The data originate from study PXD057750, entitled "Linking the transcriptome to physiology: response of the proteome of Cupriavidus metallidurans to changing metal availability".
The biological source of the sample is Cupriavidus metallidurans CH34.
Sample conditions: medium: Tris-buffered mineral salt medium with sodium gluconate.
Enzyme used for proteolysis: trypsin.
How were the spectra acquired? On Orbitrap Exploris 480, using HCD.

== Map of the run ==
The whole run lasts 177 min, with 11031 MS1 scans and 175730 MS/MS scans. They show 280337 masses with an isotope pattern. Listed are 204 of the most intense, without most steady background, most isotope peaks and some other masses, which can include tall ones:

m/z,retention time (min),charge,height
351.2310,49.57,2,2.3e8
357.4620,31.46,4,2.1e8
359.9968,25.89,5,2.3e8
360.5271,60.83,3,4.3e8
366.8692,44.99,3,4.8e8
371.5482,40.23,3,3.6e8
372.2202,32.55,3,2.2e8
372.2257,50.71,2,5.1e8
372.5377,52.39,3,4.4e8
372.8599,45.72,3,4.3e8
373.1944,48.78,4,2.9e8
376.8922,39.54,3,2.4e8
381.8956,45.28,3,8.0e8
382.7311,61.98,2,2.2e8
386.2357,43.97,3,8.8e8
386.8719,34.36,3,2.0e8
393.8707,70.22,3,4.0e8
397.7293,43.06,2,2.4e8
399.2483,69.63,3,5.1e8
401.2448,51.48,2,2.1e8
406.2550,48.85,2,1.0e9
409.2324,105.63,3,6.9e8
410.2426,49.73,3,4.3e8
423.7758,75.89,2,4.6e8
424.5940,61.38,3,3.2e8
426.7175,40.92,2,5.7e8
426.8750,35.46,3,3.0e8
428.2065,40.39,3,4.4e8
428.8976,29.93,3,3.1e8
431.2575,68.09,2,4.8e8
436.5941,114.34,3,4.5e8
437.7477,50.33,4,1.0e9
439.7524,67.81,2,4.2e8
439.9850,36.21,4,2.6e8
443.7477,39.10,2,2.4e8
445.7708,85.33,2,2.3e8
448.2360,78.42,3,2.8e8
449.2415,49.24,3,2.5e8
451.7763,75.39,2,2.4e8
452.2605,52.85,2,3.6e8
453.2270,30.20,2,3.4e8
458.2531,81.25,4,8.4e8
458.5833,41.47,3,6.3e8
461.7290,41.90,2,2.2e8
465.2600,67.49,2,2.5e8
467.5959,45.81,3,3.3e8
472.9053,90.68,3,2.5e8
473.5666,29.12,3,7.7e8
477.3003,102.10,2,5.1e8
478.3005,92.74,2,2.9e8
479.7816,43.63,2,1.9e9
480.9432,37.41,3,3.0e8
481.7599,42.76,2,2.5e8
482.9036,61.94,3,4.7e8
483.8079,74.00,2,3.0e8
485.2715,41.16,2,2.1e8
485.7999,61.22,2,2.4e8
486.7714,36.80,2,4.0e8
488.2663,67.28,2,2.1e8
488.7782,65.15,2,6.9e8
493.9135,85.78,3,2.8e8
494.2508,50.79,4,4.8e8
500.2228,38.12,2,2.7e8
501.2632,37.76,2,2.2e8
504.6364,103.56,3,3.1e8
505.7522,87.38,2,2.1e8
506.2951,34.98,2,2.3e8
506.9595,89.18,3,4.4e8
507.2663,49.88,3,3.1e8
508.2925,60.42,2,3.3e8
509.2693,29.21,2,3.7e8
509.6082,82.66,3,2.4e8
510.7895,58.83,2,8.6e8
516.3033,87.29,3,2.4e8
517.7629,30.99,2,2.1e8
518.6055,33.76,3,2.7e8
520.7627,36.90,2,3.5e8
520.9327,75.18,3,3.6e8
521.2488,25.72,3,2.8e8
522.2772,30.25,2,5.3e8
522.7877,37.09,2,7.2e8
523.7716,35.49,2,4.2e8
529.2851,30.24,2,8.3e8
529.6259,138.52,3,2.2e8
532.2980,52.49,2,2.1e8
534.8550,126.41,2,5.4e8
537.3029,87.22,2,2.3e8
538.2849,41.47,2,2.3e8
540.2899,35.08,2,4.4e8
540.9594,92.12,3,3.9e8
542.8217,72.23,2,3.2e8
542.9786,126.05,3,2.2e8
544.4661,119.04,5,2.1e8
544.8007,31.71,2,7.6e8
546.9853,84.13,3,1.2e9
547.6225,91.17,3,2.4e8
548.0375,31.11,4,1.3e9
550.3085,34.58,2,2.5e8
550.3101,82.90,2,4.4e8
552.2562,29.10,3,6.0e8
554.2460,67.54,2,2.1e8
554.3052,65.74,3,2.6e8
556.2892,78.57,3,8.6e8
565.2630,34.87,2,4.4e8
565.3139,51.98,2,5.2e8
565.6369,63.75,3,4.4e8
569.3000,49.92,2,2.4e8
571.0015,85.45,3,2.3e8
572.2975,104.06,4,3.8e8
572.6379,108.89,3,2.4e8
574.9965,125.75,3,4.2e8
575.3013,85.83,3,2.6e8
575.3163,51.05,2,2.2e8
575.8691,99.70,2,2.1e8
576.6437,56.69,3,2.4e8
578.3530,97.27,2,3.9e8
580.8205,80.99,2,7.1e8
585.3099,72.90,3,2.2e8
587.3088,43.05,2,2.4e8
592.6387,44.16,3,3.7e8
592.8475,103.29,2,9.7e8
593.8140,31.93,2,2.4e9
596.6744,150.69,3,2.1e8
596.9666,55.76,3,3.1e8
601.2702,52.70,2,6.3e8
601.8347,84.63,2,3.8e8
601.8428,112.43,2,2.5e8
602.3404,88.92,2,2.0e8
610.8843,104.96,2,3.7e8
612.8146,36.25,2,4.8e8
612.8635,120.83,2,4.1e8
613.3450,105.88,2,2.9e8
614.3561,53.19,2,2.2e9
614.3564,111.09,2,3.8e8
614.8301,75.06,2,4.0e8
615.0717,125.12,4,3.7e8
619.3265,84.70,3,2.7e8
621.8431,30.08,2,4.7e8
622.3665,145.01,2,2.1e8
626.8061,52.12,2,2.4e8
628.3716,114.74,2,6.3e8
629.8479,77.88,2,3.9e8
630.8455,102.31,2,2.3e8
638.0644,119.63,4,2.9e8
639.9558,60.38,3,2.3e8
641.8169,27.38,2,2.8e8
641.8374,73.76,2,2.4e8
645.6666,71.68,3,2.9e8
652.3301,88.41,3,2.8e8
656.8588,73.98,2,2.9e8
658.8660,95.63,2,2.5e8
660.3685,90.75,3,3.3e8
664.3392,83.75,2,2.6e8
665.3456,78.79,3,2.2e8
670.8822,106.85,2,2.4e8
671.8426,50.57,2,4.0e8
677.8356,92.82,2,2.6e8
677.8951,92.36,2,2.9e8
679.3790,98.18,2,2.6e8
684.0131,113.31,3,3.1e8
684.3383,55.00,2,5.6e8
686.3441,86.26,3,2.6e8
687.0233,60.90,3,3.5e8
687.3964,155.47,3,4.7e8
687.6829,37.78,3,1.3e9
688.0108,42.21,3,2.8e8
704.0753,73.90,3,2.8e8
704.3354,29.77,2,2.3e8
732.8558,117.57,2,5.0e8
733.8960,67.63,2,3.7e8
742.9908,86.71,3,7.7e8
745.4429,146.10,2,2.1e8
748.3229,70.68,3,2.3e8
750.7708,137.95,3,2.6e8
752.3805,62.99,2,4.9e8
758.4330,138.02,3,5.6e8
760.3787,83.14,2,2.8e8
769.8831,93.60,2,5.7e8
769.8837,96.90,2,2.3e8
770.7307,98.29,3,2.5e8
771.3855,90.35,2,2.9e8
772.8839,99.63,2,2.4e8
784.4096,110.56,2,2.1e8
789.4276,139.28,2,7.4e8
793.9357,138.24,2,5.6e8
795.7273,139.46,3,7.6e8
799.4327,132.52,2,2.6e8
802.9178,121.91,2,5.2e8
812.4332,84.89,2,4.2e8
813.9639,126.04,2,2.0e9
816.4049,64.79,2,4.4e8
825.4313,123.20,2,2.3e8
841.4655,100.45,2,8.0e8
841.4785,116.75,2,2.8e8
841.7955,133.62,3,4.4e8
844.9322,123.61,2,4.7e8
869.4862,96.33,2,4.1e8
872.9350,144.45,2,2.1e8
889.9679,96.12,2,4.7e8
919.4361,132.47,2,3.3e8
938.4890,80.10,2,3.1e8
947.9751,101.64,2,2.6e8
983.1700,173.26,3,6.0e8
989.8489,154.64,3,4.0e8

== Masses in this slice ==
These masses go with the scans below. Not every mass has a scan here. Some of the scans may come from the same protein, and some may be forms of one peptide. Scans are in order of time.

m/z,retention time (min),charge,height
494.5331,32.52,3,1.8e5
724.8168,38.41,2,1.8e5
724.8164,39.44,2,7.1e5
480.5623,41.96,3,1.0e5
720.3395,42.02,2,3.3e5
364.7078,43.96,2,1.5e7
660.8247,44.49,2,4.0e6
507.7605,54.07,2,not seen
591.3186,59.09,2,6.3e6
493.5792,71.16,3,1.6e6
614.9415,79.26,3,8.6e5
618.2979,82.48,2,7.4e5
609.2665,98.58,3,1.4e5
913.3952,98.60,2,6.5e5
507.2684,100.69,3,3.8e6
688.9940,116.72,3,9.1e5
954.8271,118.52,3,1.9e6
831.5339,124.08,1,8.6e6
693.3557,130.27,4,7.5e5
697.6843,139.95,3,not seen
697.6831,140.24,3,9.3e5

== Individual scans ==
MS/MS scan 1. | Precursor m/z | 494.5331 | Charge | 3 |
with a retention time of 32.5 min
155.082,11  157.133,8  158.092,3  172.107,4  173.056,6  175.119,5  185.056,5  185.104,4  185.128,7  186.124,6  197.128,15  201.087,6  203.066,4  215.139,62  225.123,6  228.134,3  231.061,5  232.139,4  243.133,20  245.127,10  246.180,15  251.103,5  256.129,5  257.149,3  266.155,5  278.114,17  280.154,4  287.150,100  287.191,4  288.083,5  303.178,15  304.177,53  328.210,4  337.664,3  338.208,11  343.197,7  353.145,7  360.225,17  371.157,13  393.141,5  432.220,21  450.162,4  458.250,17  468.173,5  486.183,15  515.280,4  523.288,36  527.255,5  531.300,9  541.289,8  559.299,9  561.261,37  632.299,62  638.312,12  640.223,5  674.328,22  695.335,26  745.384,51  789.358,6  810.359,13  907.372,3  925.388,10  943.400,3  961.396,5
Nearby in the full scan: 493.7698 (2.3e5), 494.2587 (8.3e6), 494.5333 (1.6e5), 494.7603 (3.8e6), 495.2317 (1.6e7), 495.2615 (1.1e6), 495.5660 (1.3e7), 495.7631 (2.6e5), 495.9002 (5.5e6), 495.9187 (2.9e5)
Ions assigned: no ion series assigned
Ranked matches: not identified
Seems to contain ions of: EILAEEAGR [z=2] - 175.119 [y1]; 232.139 [y2]; 243.133 [b2]; 303.178 [y3]; 432.220 [y4]; 561.261 [y5]; 632.299 [y6]; 745.384 [y7]

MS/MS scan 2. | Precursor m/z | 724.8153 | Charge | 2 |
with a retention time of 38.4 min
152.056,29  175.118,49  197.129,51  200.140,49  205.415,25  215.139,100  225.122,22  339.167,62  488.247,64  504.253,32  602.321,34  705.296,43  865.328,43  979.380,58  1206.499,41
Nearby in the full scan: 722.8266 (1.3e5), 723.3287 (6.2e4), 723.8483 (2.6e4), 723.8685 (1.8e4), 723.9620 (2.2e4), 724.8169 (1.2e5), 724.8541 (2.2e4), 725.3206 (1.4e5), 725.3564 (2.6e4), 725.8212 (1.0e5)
Ions assigned: 175.118 [y1]; 215.139 [a2]; 225.122 [b2-H2O]; 339.167 [b3-H2O]; 488.247 [y4]; 705.296 [y6]; 865.328 [y7]; 979.380 [y8]; 1206.499 [y10]
Ranked matches:
1. EINLNC[+57.0215]GC[+57.0215]PSER (99%)

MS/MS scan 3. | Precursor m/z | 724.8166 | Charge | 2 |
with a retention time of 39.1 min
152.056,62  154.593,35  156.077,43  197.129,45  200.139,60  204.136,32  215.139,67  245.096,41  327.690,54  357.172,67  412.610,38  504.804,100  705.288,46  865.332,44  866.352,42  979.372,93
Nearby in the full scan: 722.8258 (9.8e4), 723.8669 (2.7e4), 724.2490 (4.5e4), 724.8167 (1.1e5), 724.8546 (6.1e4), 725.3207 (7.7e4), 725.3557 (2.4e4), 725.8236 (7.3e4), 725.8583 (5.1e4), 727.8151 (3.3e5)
The same precursor as scan 2. The peaks in common include scan 2's y6, y7 and y8.
Ions assigned: 215.139 [a2]; 357.172 [b3]; 705.288 [y6]; 865.332 [y7]; 979.372 [y8]
Ranked matches:
1. EINLNC[+57.0215]GC[+57.0215]PSER (90%)

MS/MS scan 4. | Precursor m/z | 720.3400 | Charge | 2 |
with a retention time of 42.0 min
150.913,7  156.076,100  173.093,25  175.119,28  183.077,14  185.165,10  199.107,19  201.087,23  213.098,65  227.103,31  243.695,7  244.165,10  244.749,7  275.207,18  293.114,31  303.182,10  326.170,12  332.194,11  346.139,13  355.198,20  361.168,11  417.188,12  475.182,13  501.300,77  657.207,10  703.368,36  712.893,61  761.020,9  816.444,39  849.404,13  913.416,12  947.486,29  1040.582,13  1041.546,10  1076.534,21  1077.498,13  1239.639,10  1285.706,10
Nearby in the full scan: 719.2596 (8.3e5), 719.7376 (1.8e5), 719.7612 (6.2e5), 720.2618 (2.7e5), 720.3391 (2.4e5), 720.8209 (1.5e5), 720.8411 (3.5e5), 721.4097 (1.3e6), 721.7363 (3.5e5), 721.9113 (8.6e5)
Ions assigned: 173.093 [a2]; 183.077 [b2-H2O]; 201.087 [b2]; 275.207 [y2]; 346.139 [b3-H2O]; 355.198 [int. PEK]; 475.182 [b4-H2O]; 501.300 [y4]; 703.368 [y6]; 816.444 [y7]; 947.486 [y8]; 1076.534 [y9]
Ranked matches:
1. EAYEMLSDPEKK (99%)

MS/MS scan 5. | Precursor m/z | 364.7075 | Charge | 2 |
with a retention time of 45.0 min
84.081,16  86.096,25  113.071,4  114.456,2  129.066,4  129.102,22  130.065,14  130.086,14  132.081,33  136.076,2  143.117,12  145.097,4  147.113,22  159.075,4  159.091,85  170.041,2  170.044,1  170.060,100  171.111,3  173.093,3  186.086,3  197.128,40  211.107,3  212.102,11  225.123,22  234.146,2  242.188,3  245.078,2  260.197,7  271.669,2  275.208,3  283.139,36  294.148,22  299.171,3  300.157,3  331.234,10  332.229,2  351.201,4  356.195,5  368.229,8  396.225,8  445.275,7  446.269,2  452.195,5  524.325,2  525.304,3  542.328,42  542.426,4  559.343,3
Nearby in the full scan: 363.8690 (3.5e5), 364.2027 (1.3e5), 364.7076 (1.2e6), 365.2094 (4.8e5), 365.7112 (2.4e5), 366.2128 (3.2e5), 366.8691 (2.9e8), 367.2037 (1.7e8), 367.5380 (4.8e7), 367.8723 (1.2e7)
Ions assigned: no ion series assigned
Ranked matches: unidentified

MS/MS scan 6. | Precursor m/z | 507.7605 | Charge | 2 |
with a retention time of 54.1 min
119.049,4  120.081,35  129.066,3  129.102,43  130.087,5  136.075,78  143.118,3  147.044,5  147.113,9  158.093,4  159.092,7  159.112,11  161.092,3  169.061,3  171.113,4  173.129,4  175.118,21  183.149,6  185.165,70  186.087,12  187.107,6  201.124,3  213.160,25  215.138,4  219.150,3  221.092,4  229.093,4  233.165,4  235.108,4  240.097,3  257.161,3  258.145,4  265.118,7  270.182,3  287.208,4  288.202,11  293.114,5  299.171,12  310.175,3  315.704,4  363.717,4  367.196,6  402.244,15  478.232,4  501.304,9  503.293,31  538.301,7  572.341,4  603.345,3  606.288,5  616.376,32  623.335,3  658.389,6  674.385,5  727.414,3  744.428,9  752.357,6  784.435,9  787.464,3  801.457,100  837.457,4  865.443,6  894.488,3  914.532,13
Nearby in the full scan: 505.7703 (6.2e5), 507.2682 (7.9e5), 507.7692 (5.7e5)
Ions assigned: 129.102 [y1-H2O]; 130.087 [y1-NH3]; 136.075 [immonium Y]; 147.113 [y1]; 265.118 [a2]; 293.114 [b2]; 623.335 [y5]
Ranked matches:
1. YEVAYELK (90%)
Likely co-fragmented peptide: VLGQLTGAVR [z=2] - 175.118 [y1]; 213.160 [b2]; 270.182 [b3]; 402.244 [y4]; 503.293 [y5]; 616.376 [y6]; 801.457 [y8]

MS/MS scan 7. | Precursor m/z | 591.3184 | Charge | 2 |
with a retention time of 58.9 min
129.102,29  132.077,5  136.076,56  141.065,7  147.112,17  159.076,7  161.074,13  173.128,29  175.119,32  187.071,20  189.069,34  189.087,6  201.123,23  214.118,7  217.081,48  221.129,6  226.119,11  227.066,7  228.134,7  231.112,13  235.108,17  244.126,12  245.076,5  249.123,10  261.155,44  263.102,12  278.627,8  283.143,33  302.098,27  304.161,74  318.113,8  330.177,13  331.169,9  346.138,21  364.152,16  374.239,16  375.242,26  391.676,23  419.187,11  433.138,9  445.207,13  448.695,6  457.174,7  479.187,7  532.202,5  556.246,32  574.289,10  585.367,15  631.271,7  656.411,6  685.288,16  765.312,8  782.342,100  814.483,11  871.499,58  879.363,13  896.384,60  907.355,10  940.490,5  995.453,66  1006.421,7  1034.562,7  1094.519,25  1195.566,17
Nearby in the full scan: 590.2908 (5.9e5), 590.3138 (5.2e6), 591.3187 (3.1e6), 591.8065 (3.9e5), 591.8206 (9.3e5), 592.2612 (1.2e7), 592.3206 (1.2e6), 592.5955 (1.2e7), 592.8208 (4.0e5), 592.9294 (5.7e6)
Ions assigned: 136.076 [immonium Y]; 175.119 [y1]; 283.143 [a2]; 375.242 [y3]; 585.367 [y5]; 656.411 [y6]; 814.483 [y8]; 871.499 [y9]; 1034.562 [y10]
Ranked matches:
1. FYGGTAPIVTR (99%)
Likely co-fragmented peptide: MGEDFTVVNPEHDER [z=3] - 189.069 [b2]; 304.161 [y2]; 318.113 [b3]; 419.187 [y3]; 433.138 [b4]; 556.246 [y4]; 685.288 [y5]; 782.342 [y6]; 896.384 [y7]; 995.453 [y8]; 1094.519 [y9]; 1195.566 [y10]

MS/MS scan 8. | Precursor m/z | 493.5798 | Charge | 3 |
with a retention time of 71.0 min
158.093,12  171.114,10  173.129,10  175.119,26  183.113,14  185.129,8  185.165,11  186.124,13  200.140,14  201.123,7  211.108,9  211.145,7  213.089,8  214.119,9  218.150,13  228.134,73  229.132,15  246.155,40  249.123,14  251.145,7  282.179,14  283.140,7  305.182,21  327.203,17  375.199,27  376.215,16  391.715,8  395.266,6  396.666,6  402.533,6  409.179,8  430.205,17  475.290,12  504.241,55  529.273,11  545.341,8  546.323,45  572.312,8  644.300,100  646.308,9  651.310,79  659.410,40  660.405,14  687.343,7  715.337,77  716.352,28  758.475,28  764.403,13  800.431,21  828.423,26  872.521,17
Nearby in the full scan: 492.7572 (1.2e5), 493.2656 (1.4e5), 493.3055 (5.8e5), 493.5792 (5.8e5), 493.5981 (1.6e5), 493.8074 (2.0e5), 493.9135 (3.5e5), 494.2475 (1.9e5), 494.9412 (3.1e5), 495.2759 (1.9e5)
Ions assigned: 158.093 [b3++]; 175.119 [y1]; 185.129 [int. AL]; 229.132 [y2-NH3]; 246.155 [y2]; 375.199 [y3]; 430.205 [b4]; 504.241 [y4]; 529.273 [b5]; 644.300 [b6]; 651.310 [y5]; 687.343 [y12-H2O++]; 715.337 [b7]; 800.431 [a8]; 828.423 [b8]
Ranked matches:
1. SRADVDALFEEAR (99%)
Likely co-fragmented peptide: INVLAVASAK [z=2] - 218.150 [y2]; 228.134 [b2]; 305.182 [y3]; 327.203 [b3]; 475.290 [y5]; 546.323 [y6]; 659.410 [y7]; 758.475 [y8]; 872.521 [y9]

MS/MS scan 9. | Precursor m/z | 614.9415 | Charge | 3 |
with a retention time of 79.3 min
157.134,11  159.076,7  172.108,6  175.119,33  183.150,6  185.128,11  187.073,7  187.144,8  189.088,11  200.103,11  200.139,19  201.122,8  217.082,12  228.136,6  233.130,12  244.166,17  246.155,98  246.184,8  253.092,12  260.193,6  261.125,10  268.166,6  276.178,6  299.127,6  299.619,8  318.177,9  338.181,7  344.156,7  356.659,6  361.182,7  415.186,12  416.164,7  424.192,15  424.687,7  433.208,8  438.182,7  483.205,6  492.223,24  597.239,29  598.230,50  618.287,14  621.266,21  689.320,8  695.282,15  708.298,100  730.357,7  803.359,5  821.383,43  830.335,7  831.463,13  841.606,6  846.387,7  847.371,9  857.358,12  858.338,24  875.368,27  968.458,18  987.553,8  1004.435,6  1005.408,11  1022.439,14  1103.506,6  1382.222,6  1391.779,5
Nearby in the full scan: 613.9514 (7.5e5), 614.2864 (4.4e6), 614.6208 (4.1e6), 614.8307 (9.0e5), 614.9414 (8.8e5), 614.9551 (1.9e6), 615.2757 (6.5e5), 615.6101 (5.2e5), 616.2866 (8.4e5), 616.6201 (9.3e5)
Ions assigned: 159.076 [int. DA-CO]; 172.108 [a2]; 175.119 [y1]; 187.073 [int. DA]; 189.088 [int. SE-CO]; 200.103 [b2]; 201.122 [int. LS]; 217.082 [int. SE]; 233.130 [int. PY-CO]; 246.155 [y2]; 253.092 [int. HD]; 261.125 [int. PY]; 299.127 [b5-H2O++]; 299.619 [b5-NH3++]; 344.156 [y3-NH3]; 356.659 [b6++]; 361.182 [y3]; 438.182 [b7++]; 483.205 [b4-NH3]; 492.223 [y4]; 597.239 [b5-H2O]; 598.230 [b5-NH3]; 621.266 [y5]; 695.282 [b6-NH3]; 708.298 [y6]; 821.383 [y7]; 847.371 [a7]; 857.358 [b7-H2O]; 858.338 [b7-NH3]; 875.368 [b7]; 968.458 [y8]; 1004.435 [b8-H2O]; 1005.408 [b8-NH3]; 1022.439 [b8]
Ranked matches:
1. QAYHDPYFLSEMDAR (99%)

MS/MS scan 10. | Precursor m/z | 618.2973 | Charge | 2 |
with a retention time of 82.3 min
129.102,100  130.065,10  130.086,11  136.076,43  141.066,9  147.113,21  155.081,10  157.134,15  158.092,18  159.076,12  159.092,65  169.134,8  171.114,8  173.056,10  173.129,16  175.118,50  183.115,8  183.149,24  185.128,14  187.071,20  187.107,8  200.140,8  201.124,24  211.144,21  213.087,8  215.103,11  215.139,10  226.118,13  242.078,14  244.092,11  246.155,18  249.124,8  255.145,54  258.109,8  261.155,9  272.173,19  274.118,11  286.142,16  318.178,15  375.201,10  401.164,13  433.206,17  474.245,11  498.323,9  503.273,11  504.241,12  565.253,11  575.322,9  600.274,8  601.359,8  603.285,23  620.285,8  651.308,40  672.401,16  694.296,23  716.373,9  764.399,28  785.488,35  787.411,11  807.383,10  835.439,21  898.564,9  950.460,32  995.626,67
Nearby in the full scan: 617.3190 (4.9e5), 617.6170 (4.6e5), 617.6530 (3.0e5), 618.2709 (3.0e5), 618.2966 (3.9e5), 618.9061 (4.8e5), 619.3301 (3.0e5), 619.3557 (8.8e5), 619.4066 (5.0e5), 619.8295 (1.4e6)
Relative to scan 8, the neutral mass is about 243.14 Da lighter. The peaks in common include that scan's y1, y2, y3, y4 and y5. Moved by the same mass: that scan's b4 to 187.071 (b2 here), b5 to 286.142 (b3 here), b6 to 401.164 (b4 here).
Ions assigned: 158.092 [y1-NH3]; 159.076 [a2]; 175.118 [y1]; 187.071 [b2]; 246.155 [y2]; 286.142 [b3]; 375.201 [y3]; 401.164 [b4]; 504.241 [y4]; 651.308 [y5]; 764.399 [y6]; 835.439 [y7]; 950.460 [y8]
Ranked matches:
1. ADVDALFEEAR (99%)

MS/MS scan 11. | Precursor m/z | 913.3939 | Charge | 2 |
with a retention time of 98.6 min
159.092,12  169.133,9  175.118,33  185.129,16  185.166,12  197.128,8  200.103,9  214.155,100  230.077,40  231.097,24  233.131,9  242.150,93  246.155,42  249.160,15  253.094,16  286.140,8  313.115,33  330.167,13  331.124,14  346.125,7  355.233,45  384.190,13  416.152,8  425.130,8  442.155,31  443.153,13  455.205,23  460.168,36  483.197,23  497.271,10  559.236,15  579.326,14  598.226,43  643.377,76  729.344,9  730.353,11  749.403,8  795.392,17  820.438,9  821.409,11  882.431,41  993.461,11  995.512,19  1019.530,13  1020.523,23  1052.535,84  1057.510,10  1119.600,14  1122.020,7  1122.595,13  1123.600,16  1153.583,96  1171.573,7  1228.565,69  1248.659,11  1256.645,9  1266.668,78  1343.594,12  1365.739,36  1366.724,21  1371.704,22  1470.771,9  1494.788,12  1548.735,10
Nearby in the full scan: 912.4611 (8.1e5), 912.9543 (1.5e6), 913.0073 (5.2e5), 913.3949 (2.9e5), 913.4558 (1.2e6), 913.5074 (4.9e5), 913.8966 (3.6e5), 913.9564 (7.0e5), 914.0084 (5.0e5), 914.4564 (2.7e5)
Ions assigned: 175.118 [y1]; 246.155 [y2]; 455.205 [a4]; 483.197 [b4]; 598.226 [b5]; 1228.565 [y10]; 1343.594 [y11]
Ranked matches:
1. [-17.0265]-QAYHDPYFLSEMDAR (90%)

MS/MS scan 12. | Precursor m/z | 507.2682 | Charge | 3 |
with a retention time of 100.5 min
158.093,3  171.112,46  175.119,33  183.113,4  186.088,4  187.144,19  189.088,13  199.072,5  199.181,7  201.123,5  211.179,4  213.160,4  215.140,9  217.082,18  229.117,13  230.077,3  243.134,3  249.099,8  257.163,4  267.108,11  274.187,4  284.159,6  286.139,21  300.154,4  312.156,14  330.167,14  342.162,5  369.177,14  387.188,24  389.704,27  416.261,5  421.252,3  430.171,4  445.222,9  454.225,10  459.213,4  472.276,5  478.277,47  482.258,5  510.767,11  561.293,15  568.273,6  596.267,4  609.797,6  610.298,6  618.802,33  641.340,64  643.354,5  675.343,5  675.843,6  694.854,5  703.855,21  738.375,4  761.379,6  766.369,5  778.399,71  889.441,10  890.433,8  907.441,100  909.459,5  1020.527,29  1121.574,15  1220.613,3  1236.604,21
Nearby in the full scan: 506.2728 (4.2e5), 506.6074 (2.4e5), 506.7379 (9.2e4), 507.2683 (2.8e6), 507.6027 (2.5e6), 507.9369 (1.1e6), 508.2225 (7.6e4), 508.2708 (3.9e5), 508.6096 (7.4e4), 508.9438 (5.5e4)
Ions assigned: 158.093 [y1-NH3]; 171.112 [b2]; 175.119 [y1]; 187.144 [int. TI-CO]; 189.088 [int. DT-CO]; 199.072 [int. DT-H2O]; 201.123 [int. ID-CO]; 215.140 [int. TI]; 217.082 [int. DT]; 229.117 [int. ID]; 243.134 [int. IE]; 249.099 [int. EH-H2O]; 257.163 [y2-NH3]; 267.108 [int. EH]; 274.187 [y2]; 286.139 [int. GID]; 312.156 [int. IDT-H2O]; 330.167 [int. IDT]; 387.188 [int. GIDT]; 389.704 [y6++]; 421.252 [y3]; 430.171 [int. EHY]; 445.222 [y7-H2O++]; 454.225 [y7++]; 478.277 [y4]; 482.258 [b5-H2O]; 510.767 [y8++]; 561.293 [y9++]; 609.797 [y10-H2O++]; 610.298 [y10-H2O++ M+1]; 618.802 [y10++]; 641.340 [y5]; 675.343 [y11++]; 675.843 [y11++ M+1]; 694.854 [y12-H2O++]; 703.855 [y12++]; 761.379 [y6-NH3]; 778.399 [y6]; 907.441 [y7]; 1020.527 [y8]; 1121.574 [y9]; 1236.604 [y10]
Ranked matches:
1. IGIDTIEHYGFVR (99%)

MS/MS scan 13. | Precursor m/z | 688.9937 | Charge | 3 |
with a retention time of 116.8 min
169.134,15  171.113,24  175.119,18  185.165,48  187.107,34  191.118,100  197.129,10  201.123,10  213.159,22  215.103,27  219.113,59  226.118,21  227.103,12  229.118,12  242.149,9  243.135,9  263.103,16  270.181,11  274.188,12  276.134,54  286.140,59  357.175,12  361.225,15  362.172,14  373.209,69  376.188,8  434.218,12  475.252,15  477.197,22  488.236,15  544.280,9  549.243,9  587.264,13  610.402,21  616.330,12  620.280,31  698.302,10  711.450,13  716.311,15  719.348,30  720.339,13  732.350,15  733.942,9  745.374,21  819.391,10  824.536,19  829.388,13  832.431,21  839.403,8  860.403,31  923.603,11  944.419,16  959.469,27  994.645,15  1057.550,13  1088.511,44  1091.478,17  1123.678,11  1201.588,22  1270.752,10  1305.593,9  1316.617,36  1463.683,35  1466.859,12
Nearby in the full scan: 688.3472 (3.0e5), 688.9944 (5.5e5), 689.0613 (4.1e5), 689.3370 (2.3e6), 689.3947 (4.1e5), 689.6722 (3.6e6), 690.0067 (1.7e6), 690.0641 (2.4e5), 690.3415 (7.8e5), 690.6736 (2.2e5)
Ions assigned: 175.119 [y1]; 274.188 [y2]; 276.134 [b3]; 434.218 [y3]; 549.243 [y4]; 620.280 [y5]; 719.348 [y6]; 832.431 [y7]; 1057.550 [y9]
Ranked matches:
1. GAFGAC[+57.0215]LMAEPQLVADC[+57.0215]VR (90%)
Likely co-fragmented peptide: FAGIDVFDIEVDEKDPEK [z=3] - 219.113 [b2]; 373.209 [y3]; 488.236 [y4]; 616.330 [y5]; 745.374 [y6]; 860.403 [y7]; 959.469 [y8]; 1088.511 [y9]; 1201.588 [y10]; 1316.617 [y11]; 1463.683 [y12]

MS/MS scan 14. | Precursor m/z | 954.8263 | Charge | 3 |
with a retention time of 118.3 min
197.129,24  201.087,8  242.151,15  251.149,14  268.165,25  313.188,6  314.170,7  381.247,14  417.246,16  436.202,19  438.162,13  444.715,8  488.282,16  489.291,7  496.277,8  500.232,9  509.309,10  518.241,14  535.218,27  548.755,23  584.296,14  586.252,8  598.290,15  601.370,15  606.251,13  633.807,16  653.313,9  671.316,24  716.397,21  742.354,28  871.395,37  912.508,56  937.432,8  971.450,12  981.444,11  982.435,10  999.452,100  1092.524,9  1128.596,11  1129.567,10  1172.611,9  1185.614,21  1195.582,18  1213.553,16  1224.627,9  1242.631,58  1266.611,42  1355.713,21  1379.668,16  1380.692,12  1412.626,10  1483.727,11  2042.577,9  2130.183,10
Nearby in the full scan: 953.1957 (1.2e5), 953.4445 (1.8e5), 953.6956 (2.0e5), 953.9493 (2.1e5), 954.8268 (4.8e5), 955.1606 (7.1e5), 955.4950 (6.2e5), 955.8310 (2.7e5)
Ions assigned: 197.129 [int. PV]; 201.087 [int. AE]; 242.151 [int. LQ]; 251.149 [b2]; 268.165 [int. PVA]; 313.188 [int. ALQ]; 381.247 [int. PVAL]; 417.246 [y4]; 436.202 [b8++]; 488.282 [y5]; 496.277 [int. PVDLA]; 500.232 [b9++]; 509.309 [int. PVALQ]; 548.755 [b10++]; 584.296 [y12-H2O++]; 598.290 [b11++]; 601.370 [y6]; 633.807 [b12++]; 653.313 [b6-H2O]; 671.316 [b6]; 716.397 [y7]; 742.354 [b7]; 871.395 [b8]; 912.508 [y9]; 981.444 [b9-H2O]; 982.435 [b9-NH3]; 999.452 [b9]; 1128.596 [y11]; 1185.614 [y12]; 1195.582 [b11]; 1224.627 [y13-H2O]; 1242.631 [y13]; 1266.611 [b12]; 1355.713 [y14]
Ranked matches:
1. HLDFSAAEQPVALQLGGSEPVDLAQAAK (99%)

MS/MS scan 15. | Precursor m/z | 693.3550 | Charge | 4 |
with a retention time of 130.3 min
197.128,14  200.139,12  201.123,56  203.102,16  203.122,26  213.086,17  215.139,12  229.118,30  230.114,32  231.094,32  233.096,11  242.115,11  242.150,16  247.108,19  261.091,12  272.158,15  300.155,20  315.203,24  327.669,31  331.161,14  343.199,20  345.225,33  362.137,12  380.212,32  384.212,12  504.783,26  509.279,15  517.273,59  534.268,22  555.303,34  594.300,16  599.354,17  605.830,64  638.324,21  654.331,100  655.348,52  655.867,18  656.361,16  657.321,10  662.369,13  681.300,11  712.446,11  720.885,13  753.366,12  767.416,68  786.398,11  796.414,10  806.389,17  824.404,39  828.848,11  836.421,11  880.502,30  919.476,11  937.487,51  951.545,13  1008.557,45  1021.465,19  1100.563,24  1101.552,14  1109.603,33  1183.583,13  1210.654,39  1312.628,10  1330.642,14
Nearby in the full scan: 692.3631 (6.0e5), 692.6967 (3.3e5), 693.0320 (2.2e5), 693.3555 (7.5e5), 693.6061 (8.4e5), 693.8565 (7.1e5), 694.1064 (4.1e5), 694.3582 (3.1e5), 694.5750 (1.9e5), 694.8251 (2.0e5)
Ions assigned: 201.123 [int. LS]; 203.102 [int. TT]; 230.114 [int. TGA]; 233.096 [int. EM-CO]; 242.150 [int. GAL]; 261.091 [int. EM]; 272.158 [b3]; 327.669 [y6++]; 331.161 [int. TTGA]; 343.199 [int. TGAL]; 345.225 [y3]; 362.137 [int. TEM]; 384.212 [y7++]; 504.783 [y10++]; 517.273 [y5]; 555.303 [y11++]; 605.830 [y12++]; 638.324 [b6]; 654.331 [y6]; 720.885 [y14++]; 767.416 [y7]; 796.414 [a7]; 806.389 [b7-H2O]; 824.404 [b7]; 880.502 [y8]; 919.476 [b8-H2O]; 937.487 [b8]; 951.545 [y9]; 1008.557 [y10]; 1109.603 [y11]; 1183.583 [b10-H2O]; 1210.654 [y12]; 1312.628 [b11-H2O]; 1330.642 [b11]
Ranked matches:
1. ALSQHTWLYTEMVTTGALLHGDVAR (99%)

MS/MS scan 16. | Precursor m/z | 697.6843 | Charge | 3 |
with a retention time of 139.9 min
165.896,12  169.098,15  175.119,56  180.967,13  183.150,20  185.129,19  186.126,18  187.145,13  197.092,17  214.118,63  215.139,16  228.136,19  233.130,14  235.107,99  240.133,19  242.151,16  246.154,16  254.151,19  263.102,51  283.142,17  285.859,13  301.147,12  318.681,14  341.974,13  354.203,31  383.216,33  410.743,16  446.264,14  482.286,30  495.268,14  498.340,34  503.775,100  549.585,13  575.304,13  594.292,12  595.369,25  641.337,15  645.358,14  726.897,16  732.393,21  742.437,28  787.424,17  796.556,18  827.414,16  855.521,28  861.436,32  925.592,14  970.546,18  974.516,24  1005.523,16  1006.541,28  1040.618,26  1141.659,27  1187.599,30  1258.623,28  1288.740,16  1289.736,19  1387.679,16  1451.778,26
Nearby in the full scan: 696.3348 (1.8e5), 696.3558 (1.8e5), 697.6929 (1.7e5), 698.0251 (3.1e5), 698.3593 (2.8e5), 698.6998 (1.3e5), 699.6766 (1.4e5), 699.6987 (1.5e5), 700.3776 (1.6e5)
Ions assigned: 175.119 [y1]; 233.130 [y4-NH3++]; 235.107 [a2]; 246.154 [y2]; 263.102 [b2]; 383.216 [y3]; 482.286 [y4]; 595.369 [y5]; 742.437 [y6]; 855.521 [y7]; 970.546 [y8]; 1187.599 [y10]; 1258.623 [y11]; 1387.679 [y12]
Ranked matches:
1. DFVGTIAEAGC[+57.0215]DIFIVHAR (99%)

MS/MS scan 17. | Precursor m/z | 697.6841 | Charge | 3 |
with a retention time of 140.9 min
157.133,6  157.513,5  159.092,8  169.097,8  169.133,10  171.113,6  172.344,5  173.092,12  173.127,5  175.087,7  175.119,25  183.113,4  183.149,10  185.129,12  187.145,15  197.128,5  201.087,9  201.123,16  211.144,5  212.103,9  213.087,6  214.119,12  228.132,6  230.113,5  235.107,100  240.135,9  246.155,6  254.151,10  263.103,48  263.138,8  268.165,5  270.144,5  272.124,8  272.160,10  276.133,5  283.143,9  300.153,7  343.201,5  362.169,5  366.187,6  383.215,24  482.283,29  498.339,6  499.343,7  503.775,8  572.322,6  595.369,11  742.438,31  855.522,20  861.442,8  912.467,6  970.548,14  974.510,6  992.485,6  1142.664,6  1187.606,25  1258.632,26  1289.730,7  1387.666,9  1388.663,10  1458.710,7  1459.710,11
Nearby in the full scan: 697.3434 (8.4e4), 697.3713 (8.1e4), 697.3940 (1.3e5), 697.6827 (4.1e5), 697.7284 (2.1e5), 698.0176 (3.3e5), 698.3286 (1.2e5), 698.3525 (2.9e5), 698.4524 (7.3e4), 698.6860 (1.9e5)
The same precursor as scan 16. Shared peaks include that scan's y4, y5, y6, y7, y8, y10, y11 and y12.
Ions assigned: 157.133 [int. IA-CO]; 173.092 [int. AE-CO]; 175.119 [y1]; 185.129 [int. IA]; 201.087 [int. AE]; 235.107 [a2]; 246.155 [y2]; 254.151 [int. GTI-H2O]; 263.103 [b2]; 272.124 [int. AEA]; 272.160 [int. GTI]; 362.169 [b3]; 366.187 [y3-NH3]; 383.215 [y3]; 482.283 [y4]; 595.369 [y5]; 742.438 [y6]; 855.522 [y7]; 970.548 [y8]; 1187.606 [y10]; 1258.632 [y11]; 1387.666 [y12]; 1388.663 [y12 M+1]; 1458.710 [y13]; 1459.710 [y13 M+1]
Ranked matches:
1. DFVGTIAEAGC[+57.0215]DIFIVHAR (99%)

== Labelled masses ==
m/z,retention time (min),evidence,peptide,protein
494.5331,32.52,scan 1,unassigned,-
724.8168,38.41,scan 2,EINLNC[+57.0215]GC[+57.0215]PSER,dus
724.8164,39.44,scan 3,EINLNC[+57.0215]GC[+57.0215]PSER,dus
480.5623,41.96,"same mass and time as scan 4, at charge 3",EAYEMLSDPEKK,dnaJ
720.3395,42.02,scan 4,EAYEMLSDPEKK,dnaJ
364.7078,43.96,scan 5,unassigned,-
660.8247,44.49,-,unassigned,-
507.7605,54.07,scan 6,YEVAYELK,dus
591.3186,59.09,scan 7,FYGGTAPIVTR,dus
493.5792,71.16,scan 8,SRADVDALFEEAR,dus
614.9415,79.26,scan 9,QAYHDPYFLSEMDAR,dus
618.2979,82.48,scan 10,ADVDALFEEAR,dus
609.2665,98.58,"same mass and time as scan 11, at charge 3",[-17.0265]-QAYHDPYFLSEMDAR,dus
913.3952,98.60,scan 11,[-17.0265]-QAYHDPYFLSEMDAR,dus
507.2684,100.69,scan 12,IGIDTIEHYGFVR,dus
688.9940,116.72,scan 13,GAFGAC[+57.0215]LMAEPQLVADC[+57.0215]VR,dus
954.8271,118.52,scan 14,HLDFSAAEQPVALQLGGSEPVDLAQAAK,dus
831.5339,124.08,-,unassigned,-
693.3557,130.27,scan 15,ALSQHTWLYTEMVTTGALLHGDVAR,dus
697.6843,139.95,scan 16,DFVGTIAEAGC[+57.0215]DIFIVHAR,dus
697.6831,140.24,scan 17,DFVGTIAEAGC[+57.0215]DIFIVHAR,dus

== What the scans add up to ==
- Scans 2, 3, 6, 7, 8, 9, 10, 11, 12, 13, 14, 15, 16 and 17: 11 peptides of tRNA-dihydrouridine(20/20a) synthase (dus, Q1LLV8). These scans cover residues 44-96, 105-116, 120-138, 154-185, 205-212, 247-272 and 328-340 of its 351 residues.